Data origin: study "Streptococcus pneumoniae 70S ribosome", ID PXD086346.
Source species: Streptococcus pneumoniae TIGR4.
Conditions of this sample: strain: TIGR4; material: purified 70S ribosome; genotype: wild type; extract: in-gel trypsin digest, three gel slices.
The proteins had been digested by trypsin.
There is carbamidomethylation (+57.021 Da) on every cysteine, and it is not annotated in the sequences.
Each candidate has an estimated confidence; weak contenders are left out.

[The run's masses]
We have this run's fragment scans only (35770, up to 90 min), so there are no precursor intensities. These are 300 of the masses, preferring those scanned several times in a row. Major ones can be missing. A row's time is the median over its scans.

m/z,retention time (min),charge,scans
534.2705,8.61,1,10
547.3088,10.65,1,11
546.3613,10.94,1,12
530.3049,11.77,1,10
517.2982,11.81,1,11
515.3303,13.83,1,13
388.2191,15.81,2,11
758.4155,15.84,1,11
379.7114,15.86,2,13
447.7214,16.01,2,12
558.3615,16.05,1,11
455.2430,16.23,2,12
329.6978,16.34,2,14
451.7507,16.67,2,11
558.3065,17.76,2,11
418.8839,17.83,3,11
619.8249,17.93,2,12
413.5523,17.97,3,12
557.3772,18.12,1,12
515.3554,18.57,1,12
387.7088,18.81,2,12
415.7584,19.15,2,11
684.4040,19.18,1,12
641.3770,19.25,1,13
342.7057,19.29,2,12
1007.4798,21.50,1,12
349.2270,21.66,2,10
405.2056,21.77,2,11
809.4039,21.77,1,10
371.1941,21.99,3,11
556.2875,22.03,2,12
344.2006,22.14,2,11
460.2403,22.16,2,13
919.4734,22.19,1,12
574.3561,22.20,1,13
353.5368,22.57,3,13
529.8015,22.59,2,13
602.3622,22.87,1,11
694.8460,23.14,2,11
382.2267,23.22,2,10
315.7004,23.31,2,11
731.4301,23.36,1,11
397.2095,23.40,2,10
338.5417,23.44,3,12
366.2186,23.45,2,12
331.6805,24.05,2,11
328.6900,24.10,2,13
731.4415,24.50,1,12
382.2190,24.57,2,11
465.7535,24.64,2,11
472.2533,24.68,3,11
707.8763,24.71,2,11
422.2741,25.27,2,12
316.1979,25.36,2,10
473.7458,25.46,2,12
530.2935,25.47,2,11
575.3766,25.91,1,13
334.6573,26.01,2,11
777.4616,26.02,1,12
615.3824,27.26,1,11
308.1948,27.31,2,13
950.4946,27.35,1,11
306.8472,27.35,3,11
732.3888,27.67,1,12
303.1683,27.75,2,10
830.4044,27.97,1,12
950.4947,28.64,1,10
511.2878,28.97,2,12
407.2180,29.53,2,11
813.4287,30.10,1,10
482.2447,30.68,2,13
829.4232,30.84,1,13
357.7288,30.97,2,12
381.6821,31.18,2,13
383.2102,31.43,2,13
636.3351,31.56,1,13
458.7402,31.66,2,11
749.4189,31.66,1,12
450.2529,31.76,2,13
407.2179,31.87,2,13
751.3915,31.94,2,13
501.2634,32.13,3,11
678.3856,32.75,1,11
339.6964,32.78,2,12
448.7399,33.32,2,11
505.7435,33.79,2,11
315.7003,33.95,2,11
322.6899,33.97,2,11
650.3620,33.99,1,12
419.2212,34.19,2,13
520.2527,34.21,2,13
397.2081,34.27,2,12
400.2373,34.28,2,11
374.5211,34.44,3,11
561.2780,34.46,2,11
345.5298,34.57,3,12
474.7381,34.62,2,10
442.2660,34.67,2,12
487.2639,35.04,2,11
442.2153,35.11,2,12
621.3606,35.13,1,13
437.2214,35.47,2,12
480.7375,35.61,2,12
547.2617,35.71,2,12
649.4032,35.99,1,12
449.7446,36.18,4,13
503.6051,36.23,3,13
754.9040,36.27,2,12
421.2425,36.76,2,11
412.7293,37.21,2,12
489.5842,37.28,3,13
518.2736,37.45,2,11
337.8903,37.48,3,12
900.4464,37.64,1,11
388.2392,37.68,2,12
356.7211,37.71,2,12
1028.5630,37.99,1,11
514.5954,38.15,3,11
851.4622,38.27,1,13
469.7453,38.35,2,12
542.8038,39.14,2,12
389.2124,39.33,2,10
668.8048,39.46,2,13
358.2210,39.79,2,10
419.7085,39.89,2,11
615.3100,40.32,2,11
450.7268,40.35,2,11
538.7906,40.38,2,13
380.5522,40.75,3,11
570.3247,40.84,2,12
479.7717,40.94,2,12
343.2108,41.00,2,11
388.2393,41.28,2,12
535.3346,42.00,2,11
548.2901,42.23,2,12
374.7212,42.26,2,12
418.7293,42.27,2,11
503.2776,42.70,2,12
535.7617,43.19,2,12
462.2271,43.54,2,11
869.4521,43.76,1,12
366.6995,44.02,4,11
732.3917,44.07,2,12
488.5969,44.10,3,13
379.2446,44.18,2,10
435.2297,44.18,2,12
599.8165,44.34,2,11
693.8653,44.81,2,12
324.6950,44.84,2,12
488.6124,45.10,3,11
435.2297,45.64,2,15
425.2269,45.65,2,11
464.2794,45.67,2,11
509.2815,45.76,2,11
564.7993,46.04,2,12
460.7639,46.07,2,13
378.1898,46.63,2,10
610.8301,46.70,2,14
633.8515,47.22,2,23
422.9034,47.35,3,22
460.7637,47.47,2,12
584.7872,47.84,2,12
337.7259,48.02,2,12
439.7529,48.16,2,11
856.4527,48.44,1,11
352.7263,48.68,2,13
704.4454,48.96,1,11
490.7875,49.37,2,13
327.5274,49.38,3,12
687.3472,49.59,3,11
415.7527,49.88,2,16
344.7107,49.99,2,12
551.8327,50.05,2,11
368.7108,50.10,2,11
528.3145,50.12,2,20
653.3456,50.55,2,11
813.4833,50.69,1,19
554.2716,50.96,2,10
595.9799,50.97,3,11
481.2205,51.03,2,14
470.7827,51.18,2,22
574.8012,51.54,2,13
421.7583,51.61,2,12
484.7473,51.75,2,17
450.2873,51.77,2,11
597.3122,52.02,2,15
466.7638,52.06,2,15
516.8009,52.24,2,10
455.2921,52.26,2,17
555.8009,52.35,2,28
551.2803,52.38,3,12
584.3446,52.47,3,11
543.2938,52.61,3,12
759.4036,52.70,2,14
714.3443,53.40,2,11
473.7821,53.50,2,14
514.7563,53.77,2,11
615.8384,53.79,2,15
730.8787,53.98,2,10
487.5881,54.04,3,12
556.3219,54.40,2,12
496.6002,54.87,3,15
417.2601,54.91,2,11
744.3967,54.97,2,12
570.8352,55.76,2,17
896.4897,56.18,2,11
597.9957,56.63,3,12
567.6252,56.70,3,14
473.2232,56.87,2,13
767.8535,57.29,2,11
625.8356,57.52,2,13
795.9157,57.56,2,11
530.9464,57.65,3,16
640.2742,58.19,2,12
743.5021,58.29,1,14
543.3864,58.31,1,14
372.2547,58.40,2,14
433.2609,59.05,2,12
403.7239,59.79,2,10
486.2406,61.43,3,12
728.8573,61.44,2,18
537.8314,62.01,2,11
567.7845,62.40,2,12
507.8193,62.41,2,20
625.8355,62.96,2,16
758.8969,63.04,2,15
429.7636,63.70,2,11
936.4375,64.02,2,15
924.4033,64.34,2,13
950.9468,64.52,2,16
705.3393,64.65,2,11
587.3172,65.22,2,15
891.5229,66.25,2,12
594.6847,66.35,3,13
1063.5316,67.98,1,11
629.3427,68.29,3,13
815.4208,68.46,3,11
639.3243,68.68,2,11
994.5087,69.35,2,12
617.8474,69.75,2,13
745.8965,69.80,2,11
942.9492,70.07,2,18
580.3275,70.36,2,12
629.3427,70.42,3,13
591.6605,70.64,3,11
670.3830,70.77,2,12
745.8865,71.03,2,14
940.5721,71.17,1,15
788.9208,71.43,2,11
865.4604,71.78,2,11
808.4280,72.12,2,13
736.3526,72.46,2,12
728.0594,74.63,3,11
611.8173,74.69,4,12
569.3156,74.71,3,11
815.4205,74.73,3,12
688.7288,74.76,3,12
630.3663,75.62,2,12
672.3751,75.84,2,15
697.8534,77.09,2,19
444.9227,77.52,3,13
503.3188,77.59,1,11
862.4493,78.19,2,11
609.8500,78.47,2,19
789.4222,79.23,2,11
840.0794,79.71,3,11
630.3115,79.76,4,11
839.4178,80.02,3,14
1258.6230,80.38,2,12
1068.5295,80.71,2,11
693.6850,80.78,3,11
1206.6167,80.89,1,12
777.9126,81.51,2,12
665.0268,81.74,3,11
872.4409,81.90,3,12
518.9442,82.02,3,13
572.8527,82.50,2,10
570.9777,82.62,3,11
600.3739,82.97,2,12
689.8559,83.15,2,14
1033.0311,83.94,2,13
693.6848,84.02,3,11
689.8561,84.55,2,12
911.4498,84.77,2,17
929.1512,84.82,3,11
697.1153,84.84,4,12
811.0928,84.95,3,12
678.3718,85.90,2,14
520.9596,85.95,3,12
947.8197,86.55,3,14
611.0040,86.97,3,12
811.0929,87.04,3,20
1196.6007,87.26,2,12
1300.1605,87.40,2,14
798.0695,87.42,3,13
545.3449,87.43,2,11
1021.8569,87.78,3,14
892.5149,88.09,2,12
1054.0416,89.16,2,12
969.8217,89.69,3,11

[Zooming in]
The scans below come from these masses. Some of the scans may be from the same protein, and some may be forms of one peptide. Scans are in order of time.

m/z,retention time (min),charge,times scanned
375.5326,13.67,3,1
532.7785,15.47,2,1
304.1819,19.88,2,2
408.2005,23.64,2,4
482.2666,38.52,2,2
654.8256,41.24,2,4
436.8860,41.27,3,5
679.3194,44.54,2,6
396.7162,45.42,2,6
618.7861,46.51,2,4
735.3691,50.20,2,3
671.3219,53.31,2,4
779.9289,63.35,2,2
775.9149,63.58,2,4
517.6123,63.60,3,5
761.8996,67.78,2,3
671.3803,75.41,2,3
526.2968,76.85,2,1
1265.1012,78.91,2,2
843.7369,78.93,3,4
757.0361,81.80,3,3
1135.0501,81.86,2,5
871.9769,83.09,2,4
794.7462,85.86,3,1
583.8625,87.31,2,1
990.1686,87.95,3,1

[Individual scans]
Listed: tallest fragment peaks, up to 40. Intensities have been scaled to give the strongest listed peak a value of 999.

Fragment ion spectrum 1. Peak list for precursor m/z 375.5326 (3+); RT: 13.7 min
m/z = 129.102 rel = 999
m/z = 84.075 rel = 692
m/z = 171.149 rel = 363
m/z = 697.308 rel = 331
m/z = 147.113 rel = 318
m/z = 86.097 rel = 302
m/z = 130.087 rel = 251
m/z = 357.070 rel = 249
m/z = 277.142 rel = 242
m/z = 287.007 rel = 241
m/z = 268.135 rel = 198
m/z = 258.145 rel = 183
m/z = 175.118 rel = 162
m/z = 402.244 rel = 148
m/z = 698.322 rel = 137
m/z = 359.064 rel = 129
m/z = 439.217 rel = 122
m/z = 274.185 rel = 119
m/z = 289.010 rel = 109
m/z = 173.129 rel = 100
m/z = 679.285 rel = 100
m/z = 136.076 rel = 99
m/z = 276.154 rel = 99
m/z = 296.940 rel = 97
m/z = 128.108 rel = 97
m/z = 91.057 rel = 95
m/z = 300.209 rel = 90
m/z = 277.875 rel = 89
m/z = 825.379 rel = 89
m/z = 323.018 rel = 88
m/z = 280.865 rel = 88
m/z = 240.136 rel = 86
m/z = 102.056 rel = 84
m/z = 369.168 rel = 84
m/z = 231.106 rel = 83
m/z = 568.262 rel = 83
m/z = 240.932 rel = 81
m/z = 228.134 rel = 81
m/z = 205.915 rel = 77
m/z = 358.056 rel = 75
Suggested sequence: VVTKEEYEK (confidence 99%)
Source protein: Oligopeptide-binding protein AmiA (amiA, P18791)
Matched peaks:
* 102.056 = immonium E
* 129.102 = y1-H2O+
* 130.087 = y1-NH3+
* 136.076 = immonium Y
* 147.113 = y1+
* 171.149 = a2+
* 258.145 = y2-H2O+
* 276.154 = y2+
* 439.217 = y3+
* 568.262 = y4+
* 679.285 = y5-H2O+
* 697.308 = y5+

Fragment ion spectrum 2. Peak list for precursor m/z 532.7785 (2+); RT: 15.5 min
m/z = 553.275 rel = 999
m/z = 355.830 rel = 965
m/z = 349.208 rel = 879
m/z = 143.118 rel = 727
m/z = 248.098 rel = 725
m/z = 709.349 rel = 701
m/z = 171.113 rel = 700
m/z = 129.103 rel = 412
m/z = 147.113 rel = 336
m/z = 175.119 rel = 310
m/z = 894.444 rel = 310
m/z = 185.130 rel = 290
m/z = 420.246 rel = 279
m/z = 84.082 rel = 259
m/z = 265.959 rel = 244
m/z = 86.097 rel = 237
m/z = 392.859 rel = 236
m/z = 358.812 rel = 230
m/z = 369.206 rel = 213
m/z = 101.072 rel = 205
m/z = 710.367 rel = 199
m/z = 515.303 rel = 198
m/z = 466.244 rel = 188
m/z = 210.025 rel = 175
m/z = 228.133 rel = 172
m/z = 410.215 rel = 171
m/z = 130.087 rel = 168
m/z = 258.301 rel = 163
Suggested sequence: VAGQGVSGAYR (confidence 99%)
Source protein: Alpha-galactosylglucosyldiacylglycerol synthase (cpoA, Q8DPV9)
Matched peaks:
* 101.072 = immonium Q
* 143.118 = a2+
* 171.113 = b2+
* 175.119 = y1+
* 228.133 = b3+
* 410.215 = y8-H2O++
* 466.244 = y4+
* 553.275 = y5+
* 709.349 = y7+
* 894.444 = y9+

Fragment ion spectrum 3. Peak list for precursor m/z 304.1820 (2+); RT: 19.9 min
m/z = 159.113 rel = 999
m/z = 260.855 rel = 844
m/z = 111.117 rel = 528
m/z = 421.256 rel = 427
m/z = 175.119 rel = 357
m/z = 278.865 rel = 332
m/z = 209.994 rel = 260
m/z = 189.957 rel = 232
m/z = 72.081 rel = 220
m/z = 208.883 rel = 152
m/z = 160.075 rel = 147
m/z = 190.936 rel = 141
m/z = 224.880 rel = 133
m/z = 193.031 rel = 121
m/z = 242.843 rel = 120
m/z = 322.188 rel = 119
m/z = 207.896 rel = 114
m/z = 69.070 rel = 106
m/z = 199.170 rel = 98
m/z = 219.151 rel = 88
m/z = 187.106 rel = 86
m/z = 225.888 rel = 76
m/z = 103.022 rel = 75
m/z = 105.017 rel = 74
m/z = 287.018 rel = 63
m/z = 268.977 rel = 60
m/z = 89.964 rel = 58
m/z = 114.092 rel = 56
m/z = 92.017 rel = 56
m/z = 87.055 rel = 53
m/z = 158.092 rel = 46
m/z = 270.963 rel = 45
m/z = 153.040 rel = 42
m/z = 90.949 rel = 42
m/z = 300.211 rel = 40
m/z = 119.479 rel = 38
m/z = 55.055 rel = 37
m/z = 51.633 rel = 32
Suggested sequence: none found

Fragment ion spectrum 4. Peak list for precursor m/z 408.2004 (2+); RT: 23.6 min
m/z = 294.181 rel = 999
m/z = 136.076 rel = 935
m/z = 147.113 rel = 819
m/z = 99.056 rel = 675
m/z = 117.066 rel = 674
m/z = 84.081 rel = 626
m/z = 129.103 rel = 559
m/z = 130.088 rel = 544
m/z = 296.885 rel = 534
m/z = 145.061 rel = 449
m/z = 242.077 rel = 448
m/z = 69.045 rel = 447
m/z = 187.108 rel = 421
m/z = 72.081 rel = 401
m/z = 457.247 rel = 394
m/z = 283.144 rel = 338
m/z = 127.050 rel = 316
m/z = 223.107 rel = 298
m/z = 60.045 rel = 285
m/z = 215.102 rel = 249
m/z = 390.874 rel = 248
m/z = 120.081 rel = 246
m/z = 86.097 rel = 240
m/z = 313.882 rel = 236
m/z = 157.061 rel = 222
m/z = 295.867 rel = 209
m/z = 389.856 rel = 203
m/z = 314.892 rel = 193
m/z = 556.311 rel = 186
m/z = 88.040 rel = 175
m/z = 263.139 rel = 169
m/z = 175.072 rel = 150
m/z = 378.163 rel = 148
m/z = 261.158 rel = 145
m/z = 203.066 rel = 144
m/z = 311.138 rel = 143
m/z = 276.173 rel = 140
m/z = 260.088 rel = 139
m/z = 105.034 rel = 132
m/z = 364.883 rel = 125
Suggested sequence: GSDVYFK (confidence 99%)
Source protein: Oligopeptide-binding protein AmiA (amiA, P18791)
Matched peaks:
* 60.045 = immonium S
* 72.081 = immonium V
* 84.081 = immonium K-NH3
* 88.040 = immonium D
* 117.066 = a2+
* 120.081 = immonium F
* 127.050 = b2-H2O+
* 129.103 = y1-H2O+
* 130.088 = y1-NH3+
* 136.076 = immonium Y
* 145.061 = b2+
* 147.113 = y1+
* 175.072 = int(SD-CO)
* 187.108 = int(DV-CO)
* 203.066 = int(SD)
* 215.102 = int(DV)
* 242.077 = b3-H2O+
* 260.088 = b3+
* 263.139 = int(VY)
* 276.173 = y2-H2O+
* 283.144 = int(YF-CO)
* 294.181 = y2+
* 311.138 = int(YF)
* 457.247 = y3+
* 556.311 = y4+

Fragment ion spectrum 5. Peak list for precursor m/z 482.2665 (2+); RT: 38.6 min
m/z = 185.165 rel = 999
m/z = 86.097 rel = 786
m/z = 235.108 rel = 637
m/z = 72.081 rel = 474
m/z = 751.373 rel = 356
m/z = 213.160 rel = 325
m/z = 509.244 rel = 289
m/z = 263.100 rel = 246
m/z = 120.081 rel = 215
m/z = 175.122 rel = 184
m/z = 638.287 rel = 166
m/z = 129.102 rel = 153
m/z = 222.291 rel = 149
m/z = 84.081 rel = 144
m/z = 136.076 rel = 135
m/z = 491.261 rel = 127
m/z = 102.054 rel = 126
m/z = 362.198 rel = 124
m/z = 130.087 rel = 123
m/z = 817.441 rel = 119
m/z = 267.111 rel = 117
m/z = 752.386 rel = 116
Suggested sequence: VILEGNYR (confidence 99%)
Source protein: Alpha-galactosylglucosyldiacylglycerol synthase (cpoA, Q8DPV9)
Matched peaks:
* 72.081 = immonium V
* 86.097 = immonium L/I
* 102.054 = immonium E
* 136.076 = immonium Y
* 175.122 = y1+
* 185.165 = a2+
* 213.160 = b2+
* 509.244 = y4+
* 638.287 = y5+
* 751.373 = y6+

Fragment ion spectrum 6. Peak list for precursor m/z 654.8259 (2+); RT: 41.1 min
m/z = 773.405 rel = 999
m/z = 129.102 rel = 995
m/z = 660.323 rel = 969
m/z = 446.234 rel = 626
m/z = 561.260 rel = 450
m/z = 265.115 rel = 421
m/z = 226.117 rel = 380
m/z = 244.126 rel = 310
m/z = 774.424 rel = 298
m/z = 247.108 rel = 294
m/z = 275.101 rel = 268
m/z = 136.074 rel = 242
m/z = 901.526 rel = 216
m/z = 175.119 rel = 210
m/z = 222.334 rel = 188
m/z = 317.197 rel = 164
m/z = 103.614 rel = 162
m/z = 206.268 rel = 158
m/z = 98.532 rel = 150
Suggested sequence: EYDKLVDEAAR (confidence 99%)
Source protein: Oligopeptide-binding protein AmiA (amiA, P18791)
Matched peaks:
* 136.074 = immonium Y
* 175.119 = y1+
* 244.126 = int(DK)
* 265.115 = a2+
* 275.101 = b2-H2O+
* 317.197 = y3+
* 446.234 = y4+
* 561.260 = y5+
* 660.323 = y6+
* 773.405 = y7+
* 901.526 = y8+

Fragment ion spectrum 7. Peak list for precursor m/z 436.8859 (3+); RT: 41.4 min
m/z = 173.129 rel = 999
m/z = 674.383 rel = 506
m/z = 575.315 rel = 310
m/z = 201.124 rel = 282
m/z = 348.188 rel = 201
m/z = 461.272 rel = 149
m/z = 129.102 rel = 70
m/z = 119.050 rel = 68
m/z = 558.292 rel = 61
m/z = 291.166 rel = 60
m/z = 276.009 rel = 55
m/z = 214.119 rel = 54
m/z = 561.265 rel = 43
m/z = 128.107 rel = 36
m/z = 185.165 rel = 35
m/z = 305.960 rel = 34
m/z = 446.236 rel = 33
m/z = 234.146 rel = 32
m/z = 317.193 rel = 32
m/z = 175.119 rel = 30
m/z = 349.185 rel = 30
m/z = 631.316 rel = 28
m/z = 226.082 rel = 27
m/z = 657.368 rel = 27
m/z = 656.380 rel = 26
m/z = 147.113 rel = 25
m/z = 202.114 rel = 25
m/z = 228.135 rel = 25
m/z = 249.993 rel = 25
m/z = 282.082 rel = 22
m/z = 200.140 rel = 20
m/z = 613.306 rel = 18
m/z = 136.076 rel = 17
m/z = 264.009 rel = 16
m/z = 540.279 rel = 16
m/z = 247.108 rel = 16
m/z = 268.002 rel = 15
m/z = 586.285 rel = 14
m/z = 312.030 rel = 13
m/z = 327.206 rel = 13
The same neutral mass as scan 6, in a different charge state and at about the same time. Recurring here: scan 6's y1+, y3+, y4+ and y5+.
Suggested sequence: EYDKLVDEAAR (confidence 90%)
Source protein: Oligopeptide-binding protein AmiA (amiA, P18791)
Matched peaks:
* 136.076 = immonium Y
* 175.119 = y1+
* 317.193 = y3+
* 446.236 = y4+
* 561.265 = y5+
* 631.316 = b5-H2O+

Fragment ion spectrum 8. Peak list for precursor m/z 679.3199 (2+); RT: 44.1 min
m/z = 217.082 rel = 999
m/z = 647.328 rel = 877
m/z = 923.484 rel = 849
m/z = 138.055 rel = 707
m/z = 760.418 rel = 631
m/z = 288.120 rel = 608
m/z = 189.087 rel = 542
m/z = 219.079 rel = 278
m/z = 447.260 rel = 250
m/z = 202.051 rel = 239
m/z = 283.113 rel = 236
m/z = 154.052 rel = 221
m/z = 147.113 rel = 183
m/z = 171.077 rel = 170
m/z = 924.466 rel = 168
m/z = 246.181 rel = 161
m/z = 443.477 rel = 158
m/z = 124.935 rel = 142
Suggested sequence: SEAM[Oxidation]YLAENSVK (confidence 99%)
Source protein: Oligopeptide-binding protein AmiA (amiA, P18791)
Matched peaks:
* 147.113 = y1+
* 189.087 = a2+
* 217.082 = b2+
* 219.079 = int(AM[Oxidation])
* 246.181 = y2+
* 288.120 = b3+
* 447.260 = y4+
* 647.328 = y6+
* 760.418 = y7+
* 923.484 = y8+

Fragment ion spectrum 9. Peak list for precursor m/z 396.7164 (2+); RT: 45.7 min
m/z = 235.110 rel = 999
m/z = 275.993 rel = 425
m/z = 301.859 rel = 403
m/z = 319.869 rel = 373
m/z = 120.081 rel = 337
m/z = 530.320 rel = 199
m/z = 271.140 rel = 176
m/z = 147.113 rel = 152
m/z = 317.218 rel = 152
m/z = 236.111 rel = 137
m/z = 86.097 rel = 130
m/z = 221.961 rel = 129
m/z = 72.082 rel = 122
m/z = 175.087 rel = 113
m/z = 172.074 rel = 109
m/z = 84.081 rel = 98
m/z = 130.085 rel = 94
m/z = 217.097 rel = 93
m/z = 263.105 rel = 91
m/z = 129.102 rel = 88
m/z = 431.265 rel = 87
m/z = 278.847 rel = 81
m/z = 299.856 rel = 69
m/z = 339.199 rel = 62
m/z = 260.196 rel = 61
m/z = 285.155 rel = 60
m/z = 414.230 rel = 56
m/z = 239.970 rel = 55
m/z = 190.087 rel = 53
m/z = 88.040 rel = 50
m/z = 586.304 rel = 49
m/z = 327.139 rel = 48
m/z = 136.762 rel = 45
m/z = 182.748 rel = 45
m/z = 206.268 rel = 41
Suggested sequence: DFVNGLK (confidence 99%)
Source protein: Oligopeptide-binding protein AmiA (amiA, P18791)
Matched peaks:
* 72.082 = immonium V
* 84.081 = immonium K-NH3
* 86.097 = immonium L/I
* 88.040 = a1+
* 120.081 = immonium F
* 129.102 = y1-H2O+
* 130.085 = y1-NH3+
* 147.113 = y1+
* 235.110 = a2+
* 260.196 = y2+
* 263.105 = b2+
* 271.140 = int(VNG)
* 285.155 = int(NGL)
* 317.218 = y3+
* 339.199 = y6++
* 414.230 = y4-NH3+
* 431.265 = y4+
* 530.320 = y5+

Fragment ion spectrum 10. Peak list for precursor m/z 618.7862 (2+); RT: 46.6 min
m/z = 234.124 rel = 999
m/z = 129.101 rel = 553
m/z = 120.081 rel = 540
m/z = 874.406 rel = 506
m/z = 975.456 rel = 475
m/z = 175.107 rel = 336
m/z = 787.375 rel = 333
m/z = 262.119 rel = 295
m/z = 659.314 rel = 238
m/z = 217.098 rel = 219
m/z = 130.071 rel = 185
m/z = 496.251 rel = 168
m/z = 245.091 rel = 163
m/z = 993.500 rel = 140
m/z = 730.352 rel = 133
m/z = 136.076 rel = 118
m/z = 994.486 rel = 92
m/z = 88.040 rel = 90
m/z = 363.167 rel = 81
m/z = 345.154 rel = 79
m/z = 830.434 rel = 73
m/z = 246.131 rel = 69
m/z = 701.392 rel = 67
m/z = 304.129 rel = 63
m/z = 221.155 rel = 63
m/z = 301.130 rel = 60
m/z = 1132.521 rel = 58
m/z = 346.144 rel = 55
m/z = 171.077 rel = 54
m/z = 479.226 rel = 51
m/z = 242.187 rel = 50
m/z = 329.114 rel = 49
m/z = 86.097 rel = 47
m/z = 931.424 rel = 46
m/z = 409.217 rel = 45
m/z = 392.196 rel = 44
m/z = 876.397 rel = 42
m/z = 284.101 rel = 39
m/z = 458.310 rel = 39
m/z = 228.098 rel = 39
Suggested sequence: NFTSGAYSYAR (confidence 99%)
Source protein: Oligopeptide-binding protein AmiA (amiA, P18791)
Matched peaks:
* 120.081 = immonium F
* 136.076 = immonium Y
* 234.124 = a2+
* 245.091 = b2-NH3+
* 262.119 = b2+
* 345.154 = b3-H2O+
* 346.144 = b3-NH3+
* 363.167 = b3+
* 392.196 = y3-NH3+
* 409.217 = y3+
* 479.226 = y4-NH3+
* 496.251 = y4+
* 659.314 = y5+
* 730.352 = y6+
* 787.375 = y7+
* 874.406 = y8+
* 975.456 = y9+

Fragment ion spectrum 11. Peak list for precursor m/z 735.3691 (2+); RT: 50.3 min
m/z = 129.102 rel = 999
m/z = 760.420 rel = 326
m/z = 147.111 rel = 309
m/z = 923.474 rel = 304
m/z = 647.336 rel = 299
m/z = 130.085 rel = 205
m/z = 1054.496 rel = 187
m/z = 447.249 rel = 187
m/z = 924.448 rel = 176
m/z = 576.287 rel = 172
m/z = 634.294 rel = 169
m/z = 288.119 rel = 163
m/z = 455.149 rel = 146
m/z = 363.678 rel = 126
Relative to scan 8, the neutral mass is about 112.10 Da heavier. Recurring here: scan 8's y1+, y4+, y6+, y7+ and y8+.
Suggested sequence: KSEAMYLAENSVK (confidence 99%)
Source protein: Oligopeptide-binding protein AmiA (amiA, P18791)
Matched peaks:
* 129.102 = y1-H2O+
* 130.085 = y1-NH3+
* 147.111 = y1+
* 447.249 = y4+
* 576.287 = y5+
* 647.336 = y6+
* 760.420 = y7+
* 923.474 = y8+
* 1054.496 = y9+

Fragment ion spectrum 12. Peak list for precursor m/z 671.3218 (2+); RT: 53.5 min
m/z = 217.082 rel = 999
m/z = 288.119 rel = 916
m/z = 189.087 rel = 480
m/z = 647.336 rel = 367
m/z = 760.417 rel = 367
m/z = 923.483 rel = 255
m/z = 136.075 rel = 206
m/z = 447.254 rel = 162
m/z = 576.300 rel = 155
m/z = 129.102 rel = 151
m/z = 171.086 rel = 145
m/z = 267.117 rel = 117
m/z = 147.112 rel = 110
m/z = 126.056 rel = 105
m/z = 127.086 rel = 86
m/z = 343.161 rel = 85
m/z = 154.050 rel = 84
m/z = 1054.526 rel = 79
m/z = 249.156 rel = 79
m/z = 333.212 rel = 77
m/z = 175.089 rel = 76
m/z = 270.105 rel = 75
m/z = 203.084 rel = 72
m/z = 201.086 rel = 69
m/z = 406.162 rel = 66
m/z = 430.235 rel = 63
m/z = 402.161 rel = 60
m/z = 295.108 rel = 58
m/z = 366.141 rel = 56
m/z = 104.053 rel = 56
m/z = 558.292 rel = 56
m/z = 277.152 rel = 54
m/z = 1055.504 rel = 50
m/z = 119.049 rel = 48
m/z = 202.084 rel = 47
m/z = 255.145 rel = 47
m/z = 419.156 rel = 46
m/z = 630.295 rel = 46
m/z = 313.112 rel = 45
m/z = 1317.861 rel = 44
Relative to scan 8, this peptide measures about 16.00 Da lighter. Shared peaks include that scan's b2+, b3+, y1+, y4+, y6+, y7+ and y8+.
Suggested sequence: SEAMYLAENSVK (confidence 99%)
Source protein: Oligopeptide-binding protein AmiA (amiA, P18791)
Matched peaks:
* 104.053 = immonium M
* 129.102 = y1-H2O+
* 136.075 = immonium Y
* 147.112 = y1+
* 175.089 = int(AM-CO)
* 189.087 = a2+
* 201.086 = int(EA)
* 203.084 = int(AM)
* 217.082 = b2+
* 267.117 = int(MY-CO)
* 270.105 = b3-H2O+
* 277.152 = int(YL)
* 288.119 = b3+
* 295.108 = int(MY)
* 333.212 = y3+
* 402.161 = int(AENS)
* 419.156 = b4+
* 430.235 = y4-NH3+
* 447.254 = y4+
* 558.292 = y5-H2O+
* 576.300 = y5+
* 647.336 = y6+
* 760.417 = y7+
* 923.483 = y8+
* 1054.526 = y9+

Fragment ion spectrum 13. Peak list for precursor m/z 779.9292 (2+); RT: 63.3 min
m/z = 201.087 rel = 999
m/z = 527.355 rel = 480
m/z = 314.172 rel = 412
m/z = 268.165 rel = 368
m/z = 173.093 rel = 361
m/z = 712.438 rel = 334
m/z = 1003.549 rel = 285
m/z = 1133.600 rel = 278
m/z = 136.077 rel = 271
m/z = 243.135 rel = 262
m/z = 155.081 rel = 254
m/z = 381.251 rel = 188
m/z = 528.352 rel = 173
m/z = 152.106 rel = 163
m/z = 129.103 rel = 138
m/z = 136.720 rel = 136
Suggested sequence: EAILEYQANPVALK (confidence 85%); else anything else (confidence 15%)
Matched peaks:
* 129.103 = y1-H2O+
* 136.077 = immonium Y
* 173.093 = a2+
* 201.087 = b2+
* 243.135 = int(LE)
* 268.165 = int(PVA)
* 314.172 = b3+
* 381.251 = int(PVAL)
* 527.355 = y5+
* 712.438 = y7+
* 1003.549 = y9+

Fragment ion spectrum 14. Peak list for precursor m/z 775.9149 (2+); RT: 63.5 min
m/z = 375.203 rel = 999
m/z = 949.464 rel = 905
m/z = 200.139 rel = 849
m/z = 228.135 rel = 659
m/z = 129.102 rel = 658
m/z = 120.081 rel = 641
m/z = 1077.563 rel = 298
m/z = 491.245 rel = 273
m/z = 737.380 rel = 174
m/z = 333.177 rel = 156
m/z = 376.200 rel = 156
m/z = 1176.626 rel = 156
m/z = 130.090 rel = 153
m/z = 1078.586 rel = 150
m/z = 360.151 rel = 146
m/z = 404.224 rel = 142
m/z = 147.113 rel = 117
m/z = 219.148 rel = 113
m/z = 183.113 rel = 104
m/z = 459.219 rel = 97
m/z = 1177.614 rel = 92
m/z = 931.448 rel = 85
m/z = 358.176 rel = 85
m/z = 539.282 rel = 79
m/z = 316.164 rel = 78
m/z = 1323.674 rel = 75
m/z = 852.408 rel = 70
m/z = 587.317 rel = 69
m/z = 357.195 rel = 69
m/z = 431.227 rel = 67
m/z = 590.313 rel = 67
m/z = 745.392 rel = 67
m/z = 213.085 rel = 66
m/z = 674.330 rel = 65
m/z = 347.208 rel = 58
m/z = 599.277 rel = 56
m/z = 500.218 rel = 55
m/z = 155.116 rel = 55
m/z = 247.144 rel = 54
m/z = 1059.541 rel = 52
Suggested sequence: NLFVKPDFVSAGEK (confidence 99%)
Source protein: Oligopeptide-binding protein AmiA (amiA, P18791)
Matched peaks:
* 120.081 = immonium F
* 129.102 = y1-H2O+
* 147.113 = y1+
* 200.139 = a2+
* 213.085 = int(PD)
* 219.148 = int(FV-CO)
* 228.135 = b2+
* 247.144 = int(FV)
* 333.177 = y3+
* 347.208 = a3+
* 357.195 = b3-H2O+
* 358.176 = b3-NH3+
* 375.203 = b3+
* 491.245 = y5+
* 539.282 = y10++
* 590.313 = y6+
* 737.380 = y7+
* 852.408 = y8+
* 931.448 = y9-H2O+
* 949.464 = y9+
* 1059.541 = y10-H2O+
* 1077.563 = y10+
* 1176.626 = y11+

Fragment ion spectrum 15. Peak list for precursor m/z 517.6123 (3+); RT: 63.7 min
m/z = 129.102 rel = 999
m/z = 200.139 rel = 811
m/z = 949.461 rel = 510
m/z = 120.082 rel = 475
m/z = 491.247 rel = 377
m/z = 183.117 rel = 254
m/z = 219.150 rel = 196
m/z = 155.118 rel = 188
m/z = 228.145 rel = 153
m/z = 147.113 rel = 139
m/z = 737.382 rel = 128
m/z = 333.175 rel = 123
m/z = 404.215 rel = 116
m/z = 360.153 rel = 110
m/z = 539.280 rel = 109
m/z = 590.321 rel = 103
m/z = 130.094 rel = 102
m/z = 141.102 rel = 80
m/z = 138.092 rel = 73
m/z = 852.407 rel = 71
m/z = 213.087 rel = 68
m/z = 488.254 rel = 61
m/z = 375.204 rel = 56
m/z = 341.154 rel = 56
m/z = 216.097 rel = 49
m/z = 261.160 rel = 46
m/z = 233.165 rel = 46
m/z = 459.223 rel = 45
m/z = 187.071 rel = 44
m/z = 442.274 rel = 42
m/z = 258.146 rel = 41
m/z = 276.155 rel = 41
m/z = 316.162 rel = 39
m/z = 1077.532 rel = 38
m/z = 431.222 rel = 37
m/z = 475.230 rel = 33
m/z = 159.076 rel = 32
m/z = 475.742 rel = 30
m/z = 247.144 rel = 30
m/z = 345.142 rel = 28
Same neutral mass as scan 14, in a different charge state and at about the same time. The peaks in common include scan 14's y1+, y3+, y5+, y6+, y7+, y8+, y9+ and y10++.
Suggested sequence: NLFVKPDFVSAGEK (confidence 99%)
Source protein: Oligopeptide-binding protein AmiA (amiA, P18791)
Matched peaks:
* 120.082 = immonium F
* 129.102 = y1-H2O+
* 147.113 = y1+
* 159.076 = int(SA)
* 187.071 = int(GE)
* 200.139 = a2+
* 213.087 = int(PD)
* 216.097 = int(SAG)
* 219.150 = int(FV-CO)
* 233.165 = int(LF-CO)
* 247.144 = int(FV)
* 258.146 = y2-H2O+
* 261.160 = int(LF)
* 276.155 = y2+
* 333.175 = y3+
* 345.142 = int(SAGE)
* 360.153 = int(PDF)
* 375.204 = b3+
* 404.215 = y4+
* 459.223 = int(PDFV)
* 475.230 = y9++
* 491.247 = y5+
* 539.280 = y10++
* 590.321 = y6+
* 737.382 = y7+
* 852.407 = y8+
* 949.461 = y9+

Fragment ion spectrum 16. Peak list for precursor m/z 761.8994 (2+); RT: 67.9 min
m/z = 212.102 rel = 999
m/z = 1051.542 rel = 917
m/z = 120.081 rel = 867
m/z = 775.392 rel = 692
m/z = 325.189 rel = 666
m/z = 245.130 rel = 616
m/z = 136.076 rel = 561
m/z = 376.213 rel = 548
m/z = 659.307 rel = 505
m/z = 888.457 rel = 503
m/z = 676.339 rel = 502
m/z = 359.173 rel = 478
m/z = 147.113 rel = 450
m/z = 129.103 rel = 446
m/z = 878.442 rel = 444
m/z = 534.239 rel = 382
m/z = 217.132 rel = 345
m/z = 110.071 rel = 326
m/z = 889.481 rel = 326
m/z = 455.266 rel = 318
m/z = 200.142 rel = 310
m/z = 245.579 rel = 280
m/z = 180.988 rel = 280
Suggested sequence: FPNLYIVQGDGTAK (confidence 99%)
Source protein: Trk system potassium uptake protein TrkA (SP_0480, A0A0H2UNN9)
Matched peaks:
* 120.081 = immonium F
* 129.103 = y1-H2O+
* 136.076 = immonium Y
* 147.113 = y1+
* 212.102 = int(PN)
* 217.132 = a2+
* 245.130 = b2+
* 325.189 = int(PNL)
* 359.173 = b3+
* 376.213 = y4+
* 659.307 = y7-NH3+
* 676.339 = y7+
* 775.392 = y8+
* 1051.542 = y10+

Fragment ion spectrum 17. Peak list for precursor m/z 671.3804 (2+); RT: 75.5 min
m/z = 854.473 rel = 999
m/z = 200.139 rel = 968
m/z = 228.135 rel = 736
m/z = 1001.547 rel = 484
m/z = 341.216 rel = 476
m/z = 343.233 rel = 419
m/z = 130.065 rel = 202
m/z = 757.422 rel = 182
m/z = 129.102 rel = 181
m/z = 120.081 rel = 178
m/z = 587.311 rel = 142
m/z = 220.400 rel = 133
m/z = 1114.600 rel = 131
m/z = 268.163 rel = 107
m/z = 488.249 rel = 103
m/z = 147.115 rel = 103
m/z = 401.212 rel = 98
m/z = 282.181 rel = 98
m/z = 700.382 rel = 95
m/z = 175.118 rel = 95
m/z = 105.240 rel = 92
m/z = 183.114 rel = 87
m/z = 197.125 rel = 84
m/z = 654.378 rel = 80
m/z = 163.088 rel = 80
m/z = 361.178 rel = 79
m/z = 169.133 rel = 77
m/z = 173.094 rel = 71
Suggested sequence: NLIFPGIVSPER (confidence 99%)
Source protein: Alpha-galactosylglucosyldiacylglycerol synthase (cpoA, Q8DPV9)
Matched peaks:
* 120.081 = immonium F
* 175.118 = y1+
* 200.139 = a2+
* 228.135 = b2+
* 341.216 = b3+
* 401.212 = y3+
* 488.249 = y4+
* 587.311 = y5+
* 757.422 = y7+
* 854.473 = y8+
* 1001.547 = y9+

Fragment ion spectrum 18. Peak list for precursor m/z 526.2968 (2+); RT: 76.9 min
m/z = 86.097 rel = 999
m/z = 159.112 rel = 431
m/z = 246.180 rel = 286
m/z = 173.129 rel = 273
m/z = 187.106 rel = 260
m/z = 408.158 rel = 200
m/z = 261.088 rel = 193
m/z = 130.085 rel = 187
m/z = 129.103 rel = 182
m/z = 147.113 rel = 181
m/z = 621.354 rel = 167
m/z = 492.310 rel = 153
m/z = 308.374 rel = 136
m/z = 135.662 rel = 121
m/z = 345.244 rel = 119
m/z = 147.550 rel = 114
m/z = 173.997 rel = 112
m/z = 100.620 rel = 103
Suggested sequence: VSLMEFVVK (confidence 99%)
Source protein: Trk system potassium uptake protein TrkA (SP_0480, A0A0H2UNN9)
Matched peaks:
* 86.097 = immonium L/I
* 130.085 = y1-NH3+
* 147.113 = y1+
* 159.112 = a2+
* 187.106 = b2+
* 246.180 = y2+
* 261.088 = int(ME)
* 345.244 = y3+
* 492.310 = y4+
* 621.354 = y5+

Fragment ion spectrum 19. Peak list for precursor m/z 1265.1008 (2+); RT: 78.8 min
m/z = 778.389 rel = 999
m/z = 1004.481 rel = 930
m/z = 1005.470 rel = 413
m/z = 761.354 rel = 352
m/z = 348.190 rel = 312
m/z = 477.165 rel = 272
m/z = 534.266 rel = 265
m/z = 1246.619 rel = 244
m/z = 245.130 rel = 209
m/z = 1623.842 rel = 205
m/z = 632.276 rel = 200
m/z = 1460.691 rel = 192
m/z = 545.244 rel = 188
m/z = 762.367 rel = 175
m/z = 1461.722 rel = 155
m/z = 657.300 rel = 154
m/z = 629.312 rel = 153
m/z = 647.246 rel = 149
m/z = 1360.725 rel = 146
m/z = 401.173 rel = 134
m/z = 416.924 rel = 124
Suggested sequence: AVDDYTLQYTLNQPEPFWNSK (confidence 90%)
Source protein: Oligopeptide-binding protein AmiA (amiA, P18791)
Matched peaks:
* 245.130 = int(PF)
* 348.190 = y3+
* 401.173 = b4+
* 534.266 = y4+
* 657.300 = int(PEPFW)
* 761.354 = y6-NH3+
* 778.389 = y6+
* 1004.481 = y8+
* 1460.691 = y12+

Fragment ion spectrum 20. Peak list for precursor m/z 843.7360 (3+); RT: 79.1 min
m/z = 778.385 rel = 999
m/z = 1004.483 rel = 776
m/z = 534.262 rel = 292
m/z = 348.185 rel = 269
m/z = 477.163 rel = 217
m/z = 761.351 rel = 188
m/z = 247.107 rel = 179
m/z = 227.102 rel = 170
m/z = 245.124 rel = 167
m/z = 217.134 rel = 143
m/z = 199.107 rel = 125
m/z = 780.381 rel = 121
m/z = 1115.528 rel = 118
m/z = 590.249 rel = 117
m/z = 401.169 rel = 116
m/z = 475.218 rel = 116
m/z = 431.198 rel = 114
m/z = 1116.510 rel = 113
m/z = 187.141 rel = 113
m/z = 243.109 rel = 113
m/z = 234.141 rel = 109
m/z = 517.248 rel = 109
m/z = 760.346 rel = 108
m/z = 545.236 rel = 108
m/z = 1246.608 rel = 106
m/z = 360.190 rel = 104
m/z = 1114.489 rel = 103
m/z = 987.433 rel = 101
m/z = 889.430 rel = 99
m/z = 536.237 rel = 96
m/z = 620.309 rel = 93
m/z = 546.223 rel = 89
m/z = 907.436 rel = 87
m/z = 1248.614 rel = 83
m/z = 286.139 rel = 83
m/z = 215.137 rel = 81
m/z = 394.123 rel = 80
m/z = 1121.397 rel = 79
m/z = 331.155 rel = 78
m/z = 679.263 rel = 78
The same neutral mass as scan 19, in a different charge state and at about the same time. The peaks in common include that scan's b4+, y3+, y4+, y6+ and y8+.
Suggested sequence: AVDDYTLQYTLNQPEPFWNSK (confidence 90%)
Source protein: Oligopeptide-binding protein AmiA (amiA, P18791)
Matched peaks:
* 187.141 = int(TL-CO)
* 199.107 = int(PE-CO)
* 215.137 = int(TL)
* 227.102 = int(PE)
* 234.141 = y2+
* 243.109 = int(NQ)
* 286.139 = b3+
* 331.155 = y3-NH3+
* 348.185 = y3+
* 394.123 = int(DDY)
* 401.169 = b4+
* 517.248 = y4-NH3+
* 534.262 = y4+
* 546.223 = b5-H2O+
* 760.346 = b7-H2O+
* 761.351 = y6-NH3+
* 778.385 = y6+
* 889.430 = y7-H2O+
* 907.436 = y7+
* 1004.483 = y8+
* 1115.528 = y9-NH3+
* 1246.608 = y10+

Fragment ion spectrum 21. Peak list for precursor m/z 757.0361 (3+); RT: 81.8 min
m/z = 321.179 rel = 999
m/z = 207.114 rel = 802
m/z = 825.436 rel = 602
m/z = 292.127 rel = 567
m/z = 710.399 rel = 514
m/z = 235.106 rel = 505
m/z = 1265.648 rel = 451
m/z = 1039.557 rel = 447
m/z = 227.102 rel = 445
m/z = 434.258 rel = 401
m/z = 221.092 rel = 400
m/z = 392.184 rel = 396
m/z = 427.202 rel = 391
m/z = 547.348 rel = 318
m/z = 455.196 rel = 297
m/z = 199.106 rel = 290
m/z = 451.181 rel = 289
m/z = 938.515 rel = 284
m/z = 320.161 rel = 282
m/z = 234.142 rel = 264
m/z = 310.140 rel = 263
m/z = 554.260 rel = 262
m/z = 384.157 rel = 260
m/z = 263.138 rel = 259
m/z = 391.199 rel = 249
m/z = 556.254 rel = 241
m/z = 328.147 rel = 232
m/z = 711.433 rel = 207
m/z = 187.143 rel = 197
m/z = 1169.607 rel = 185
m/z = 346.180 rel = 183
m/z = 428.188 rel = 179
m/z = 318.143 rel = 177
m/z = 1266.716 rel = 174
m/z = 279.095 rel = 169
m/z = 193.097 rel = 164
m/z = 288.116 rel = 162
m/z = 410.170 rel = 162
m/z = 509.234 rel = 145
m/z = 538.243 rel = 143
Suggested sequence: AYGYVYTADPETLDYLISSK (confidence 99%)
Source protein: Oligopeptide-binding protein AmiA (amiA, P18791)
Matched peaks:
* 193.097 = int(YG-CO)
* 199.106 = int(PE-CO)
* 207.114 = a2+
* 221.092 = int(YG)
* 227.102 = int(PE)
* 234.142 = y2+
* 235.106 = b2+
* 263.138 = int(YV)
* 279.095 = int(DY)
* 288.116 = int(TAD)
* 292.127 = b3+
* 310.140 = int(PET-H2O)
* 320.161 = int(GYV)
* 321.179 = y3+
* 328.147 = int(PET)
* 434.258 = y4+
* 451.181 = int(YTAD)
* 455.196 = b4+
* 547.348 = y5+
* 554.260 = b5+
* 556.254 = int(PETLD)
* 710.399 = y6+
* 825.436 = y7+
* 938.515 = y8+
* 1039.557 = y9+
* 1265.648 = y11+

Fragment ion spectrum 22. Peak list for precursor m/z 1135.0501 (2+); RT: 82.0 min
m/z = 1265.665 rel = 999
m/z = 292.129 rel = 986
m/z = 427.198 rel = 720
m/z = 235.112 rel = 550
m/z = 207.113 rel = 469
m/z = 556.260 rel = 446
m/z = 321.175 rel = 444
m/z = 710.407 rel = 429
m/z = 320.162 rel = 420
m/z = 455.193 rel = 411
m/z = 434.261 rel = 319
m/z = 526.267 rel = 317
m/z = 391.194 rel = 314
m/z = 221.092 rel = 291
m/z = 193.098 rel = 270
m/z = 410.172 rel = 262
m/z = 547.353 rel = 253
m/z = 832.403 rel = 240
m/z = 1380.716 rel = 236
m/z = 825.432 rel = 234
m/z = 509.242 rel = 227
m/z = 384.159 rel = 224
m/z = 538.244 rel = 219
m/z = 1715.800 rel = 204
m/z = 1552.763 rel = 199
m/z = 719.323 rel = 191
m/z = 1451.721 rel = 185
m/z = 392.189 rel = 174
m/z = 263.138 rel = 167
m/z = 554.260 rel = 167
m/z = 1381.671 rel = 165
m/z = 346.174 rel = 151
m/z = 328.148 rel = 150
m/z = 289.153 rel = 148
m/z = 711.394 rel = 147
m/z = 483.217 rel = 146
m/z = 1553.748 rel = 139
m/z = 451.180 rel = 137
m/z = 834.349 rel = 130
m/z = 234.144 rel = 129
The same neutral mass as scan 21, in a different charge state and at about the same time. The peaks in common include scan 21's b5+, y2+, y3+, y4+, y5+, y6+, y7+ and y11+.
Suggested sequence: AYGYVYTADPETLDYLISSK (confidence 99%)
Source protein: Oligopeptide-binding protein AmiA (amiA, P18791)
Matched peaks:
* 193.098 = int(YG-CO)
* 207.113 = a2+
* 221.092 = int(YG)
* 234.144 = y2+
* 235.112 = b2+
* 263.138 = int(YV)
* 292.129 = b3+
* 320.162 = int(GYV)
* 321.175 = y3+
* 328.148 = int(PET)
* 427.198 = a4+
* 434.261 = y4+
* 451.180 = int(YTAD)
* 455.193 = b4+
* 526.267 = a5+
* 547.353 = y5+
* 554.260 = b5+
* 556.260 = int(PETLD)
* 710.407 = y6+
* 719.323 = int(PETLDY)
* 825.432 = y7+
* 1265.665 = y11+
* 1451.721 = y13+
* 1552.763 = y14+

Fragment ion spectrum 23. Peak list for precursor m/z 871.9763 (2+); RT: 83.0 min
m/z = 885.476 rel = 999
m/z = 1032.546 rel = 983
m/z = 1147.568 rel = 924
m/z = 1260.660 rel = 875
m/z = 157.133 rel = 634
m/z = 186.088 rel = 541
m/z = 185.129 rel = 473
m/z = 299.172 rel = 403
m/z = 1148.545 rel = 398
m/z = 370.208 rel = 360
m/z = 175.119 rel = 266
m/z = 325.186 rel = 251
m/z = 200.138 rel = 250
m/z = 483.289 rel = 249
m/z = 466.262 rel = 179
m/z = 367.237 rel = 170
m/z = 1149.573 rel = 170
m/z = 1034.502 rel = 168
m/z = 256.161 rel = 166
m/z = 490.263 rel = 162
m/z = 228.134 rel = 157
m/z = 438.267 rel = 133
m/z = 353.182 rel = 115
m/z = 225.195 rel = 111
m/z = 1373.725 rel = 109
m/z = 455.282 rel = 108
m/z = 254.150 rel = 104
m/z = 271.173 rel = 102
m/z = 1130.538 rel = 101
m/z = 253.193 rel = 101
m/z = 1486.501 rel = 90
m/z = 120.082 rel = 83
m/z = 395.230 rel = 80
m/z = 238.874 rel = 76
Suggested sequence: AIANIIDFPNALSVER (confidence 99%)
Source protein: Trk system potassium uptake protein TrkA (SP_0480, A0A0H2UNN9)
Matched peaks:
* 120.082 = immonium F
* 157.133 = a2+
* 175.119 = y1+
* 185.129 = b2+
* 186.088 = int(AN)
* 200.138 = int(NI-CO)
* 228.134 = int(NI)
* 256.161 = b3+
* 299.172 = int(IAN)
* 353.182 = b4-NH3+
* 370.208 = b4+
* 466.262 = b5-NH3+
* 483.289 = b5+
* 490.263 = y4+
* 885.476 = y8+
* 1032.546 = y9+
* 1130.538 = y10-NH3+
* 1147.568 = y10+
* 1260.660 = y11+
* 1373.725 = y12+

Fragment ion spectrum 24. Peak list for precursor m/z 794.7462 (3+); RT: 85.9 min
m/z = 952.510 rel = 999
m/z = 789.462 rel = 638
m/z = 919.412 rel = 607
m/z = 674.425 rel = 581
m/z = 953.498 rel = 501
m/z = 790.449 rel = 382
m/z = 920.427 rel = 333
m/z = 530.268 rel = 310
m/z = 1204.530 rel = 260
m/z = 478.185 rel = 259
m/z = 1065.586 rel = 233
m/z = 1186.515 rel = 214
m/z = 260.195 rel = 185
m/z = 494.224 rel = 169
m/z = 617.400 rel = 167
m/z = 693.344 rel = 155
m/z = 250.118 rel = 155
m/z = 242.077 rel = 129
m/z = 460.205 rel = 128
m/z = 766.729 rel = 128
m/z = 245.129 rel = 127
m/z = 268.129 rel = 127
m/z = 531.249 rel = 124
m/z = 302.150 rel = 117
Suggested sequence: GSDFAKPTDPTSLLYN[Deamidated]GPFLLK (confidence 90%)
Source protein: Oligopeptide-binding protein AmiA (amiA, P18791)
Matched peaks:
* 242.077 = b3-H2O+
* 245.129 = int(PF)
* 260.195 = y2+
* 302.150 = int(GPF)
* 460.205 = b9++
* 478.185 = b5+
* 617.400 = y5+
* 674.425 = y6+
* 789.462 = y7+
* 919.412 = b9+
* 952.510 = y8+
* 1065.586 = y9+
* 1186.515 = b12-H2O+
* 1204.530 = b12+

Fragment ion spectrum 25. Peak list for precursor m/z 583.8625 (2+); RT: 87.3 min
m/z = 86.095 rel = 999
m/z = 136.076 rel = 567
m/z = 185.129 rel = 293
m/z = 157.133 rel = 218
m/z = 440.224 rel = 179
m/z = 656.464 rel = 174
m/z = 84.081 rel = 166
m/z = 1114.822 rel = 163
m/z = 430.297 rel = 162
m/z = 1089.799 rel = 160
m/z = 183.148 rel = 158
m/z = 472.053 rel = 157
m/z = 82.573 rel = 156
Suggested sequence: IAYYLLGILK (confidence 90%)
Source protein: Trk system potassium uptake protein TrkA (SP_0480, A0A0H2UNN9)
Matched peaks:
* 84.081 = immonium K-NH3
* 86.095 = immonium L/I
* 136.076 = immonium Y
* 157.133 = a2+
* 185.129 = b2+
* 430.297 = y4+
* 656.464 = y6+

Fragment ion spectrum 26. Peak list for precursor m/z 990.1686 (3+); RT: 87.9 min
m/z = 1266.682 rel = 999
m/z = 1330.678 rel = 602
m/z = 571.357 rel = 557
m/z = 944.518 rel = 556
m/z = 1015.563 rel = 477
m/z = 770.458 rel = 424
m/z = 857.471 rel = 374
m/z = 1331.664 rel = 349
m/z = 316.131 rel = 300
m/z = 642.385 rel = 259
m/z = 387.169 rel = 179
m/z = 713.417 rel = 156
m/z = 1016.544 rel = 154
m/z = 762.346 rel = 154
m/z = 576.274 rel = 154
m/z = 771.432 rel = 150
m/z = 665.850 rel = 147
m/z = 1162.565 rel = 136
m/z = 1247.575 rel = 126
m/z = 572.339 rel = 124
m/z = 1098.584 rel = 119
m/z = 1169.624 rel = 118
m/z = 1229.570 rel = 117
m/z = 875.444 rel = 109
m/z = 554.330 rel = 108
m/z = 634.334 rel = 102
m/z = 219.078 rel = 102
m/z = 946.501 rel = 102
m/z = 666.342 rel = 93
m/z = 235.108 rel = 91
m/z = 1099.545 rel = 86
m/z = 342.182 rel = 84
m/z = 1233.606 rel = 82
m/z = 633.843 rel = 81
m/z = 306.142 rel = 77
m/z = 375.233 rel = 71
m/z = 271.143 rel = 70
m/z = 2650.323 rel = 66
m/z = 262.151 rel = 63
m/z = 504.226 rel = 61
Suggested sequence: YAAAQAWLTDSSLFIPAM[Oxidation]ASSGAAPVLSR (confidence 99%)
Source protein: Oligopeptide-binding protein AmiA (amiA, P18791)
Matched peaks:
* 219.078 = int(AM[Oxidation])
* 235.108 = b2+
* 262.151 = y2+
* 306.142 = b3+
* 316.131 = int(PAM[Oxidation])
* 375.233 = y3+
* 387.169 = int(PAM[Oxidation]A)
* 554.330 = y5-NH3+
* 571.357 = y5+
* 576.274 = b6+
* 633.843 = y14-CH4SO++
* 642.385 = y6+
* 665.850 = y14++
* 713.417 = y7+
* 762.346 = b7+
* 770.458 = y8+
* 857.471 = y9+
* 875.444 = b8+
* 944.518 = y10+
* 1015.563 = y11+
* 1098.584 = y12-CH4SO+
* 1169.624 = y13-CH4SO+
* 1233.606 = y13+
* 1247.575 = b12-H2O+
* 1266.682 = y14-CH4SO+
* 1330.678 = y14+

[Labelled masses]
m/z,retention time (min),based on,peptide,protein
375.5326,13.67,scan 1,VVTKEEYEK,amiA
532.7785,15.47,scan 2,VAGQGVSGAYR,cpoA
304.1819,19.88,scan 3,unknown,-
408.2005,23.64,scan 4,GSDVYFK,amiA
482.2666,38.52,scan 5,VILEGNYR,cpoA
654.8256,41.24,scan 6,EYDKLVDEAAR,amiA
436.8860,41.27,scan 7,EYDKLVDEAAR,amiA
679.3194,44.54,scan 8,SEAM[Oxidation]YLAENSVK,amiA
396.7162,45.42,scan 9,DFVNGLK,amiA
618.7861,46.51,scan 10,NFTSGAYSYAR,amiA
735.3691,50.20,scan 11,KSEAMYLAENSVK,amiA
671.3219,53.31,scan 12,SEAMYLAENSVK,amiA
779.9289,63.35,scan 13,EAILEYQANPVALK,-
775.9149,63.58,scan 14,NLFVKPDFVSAGEK,amiA
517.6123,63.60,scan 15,NLFVKPDFVSAGEK,amiA
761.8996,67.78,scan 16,FPNLYIVQGDGTAK,Trk system potassium uptake protein TrkA (A0A0H2UNN9)
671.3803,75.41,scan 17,NLIFPGIVSPER,cpoA
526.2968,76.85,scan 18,VSLMEFVVK,Trk system potassium uptake protein TrkA (A0A0H2UNN9)
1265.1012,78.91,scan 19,AVDDYTLQYTLNQPEPFWNSK,amiA
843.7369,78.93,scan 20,AVDDYTLQYTLNQPEPFWNSK,amiA
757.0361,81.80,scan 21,AYGYVYTADPETLDYLISSK,amiA
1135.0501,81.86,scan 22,AYGYVYTADPETLDYLISSK,amiA
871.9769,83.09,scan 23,AIANIIDFPNALSVER,Trk system potassium uptake protein TrkA (A0A0H2UNN9)
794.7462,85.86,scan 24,GSDFAKPTDPTSLLYN[Deamidated]GPFLLK,amiA
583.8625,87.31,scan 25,IAYYLLGILK,Trk system potassium uptake protein TrkA (A0A0H2UNN9)
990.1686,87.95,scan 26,YAAAQAWLTDSSLFIPAM[Oxidation]ASSGAAPVLSR,amiA

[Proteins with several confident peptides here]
- Scans 1, 4, 6, 7, 8, 9, 10, 11, 12, 14, 15, 19, 20, 21, 22, 24 and 26: 12 peptides of Oligopeptide-binding protein AmiA (amiA, P18791). These scans cover residues 36-55, 120-126, 132-144, 164-184, 202-223, 266-276, 368-381, 547-557, 569-597, 612-618 and 626-634 of its 659 residues.
- Scans 2, 5 and 17: 3 peptides of Alpha-galactosylglucosyldiacylglycerol synthase (cpoA, Q8DPV9). These scans cover residues 44-54, 254-265 and 309-316 of its 374 residues.
- Scans 16, 18, 23 and 25: 4 peptides of Trk system potassium uptake protein TrkA (SP_0480, A0A0H2UNN9). These scans cover residues 129-144, 150-158, 236-245 and 268-281 of its 449 residues.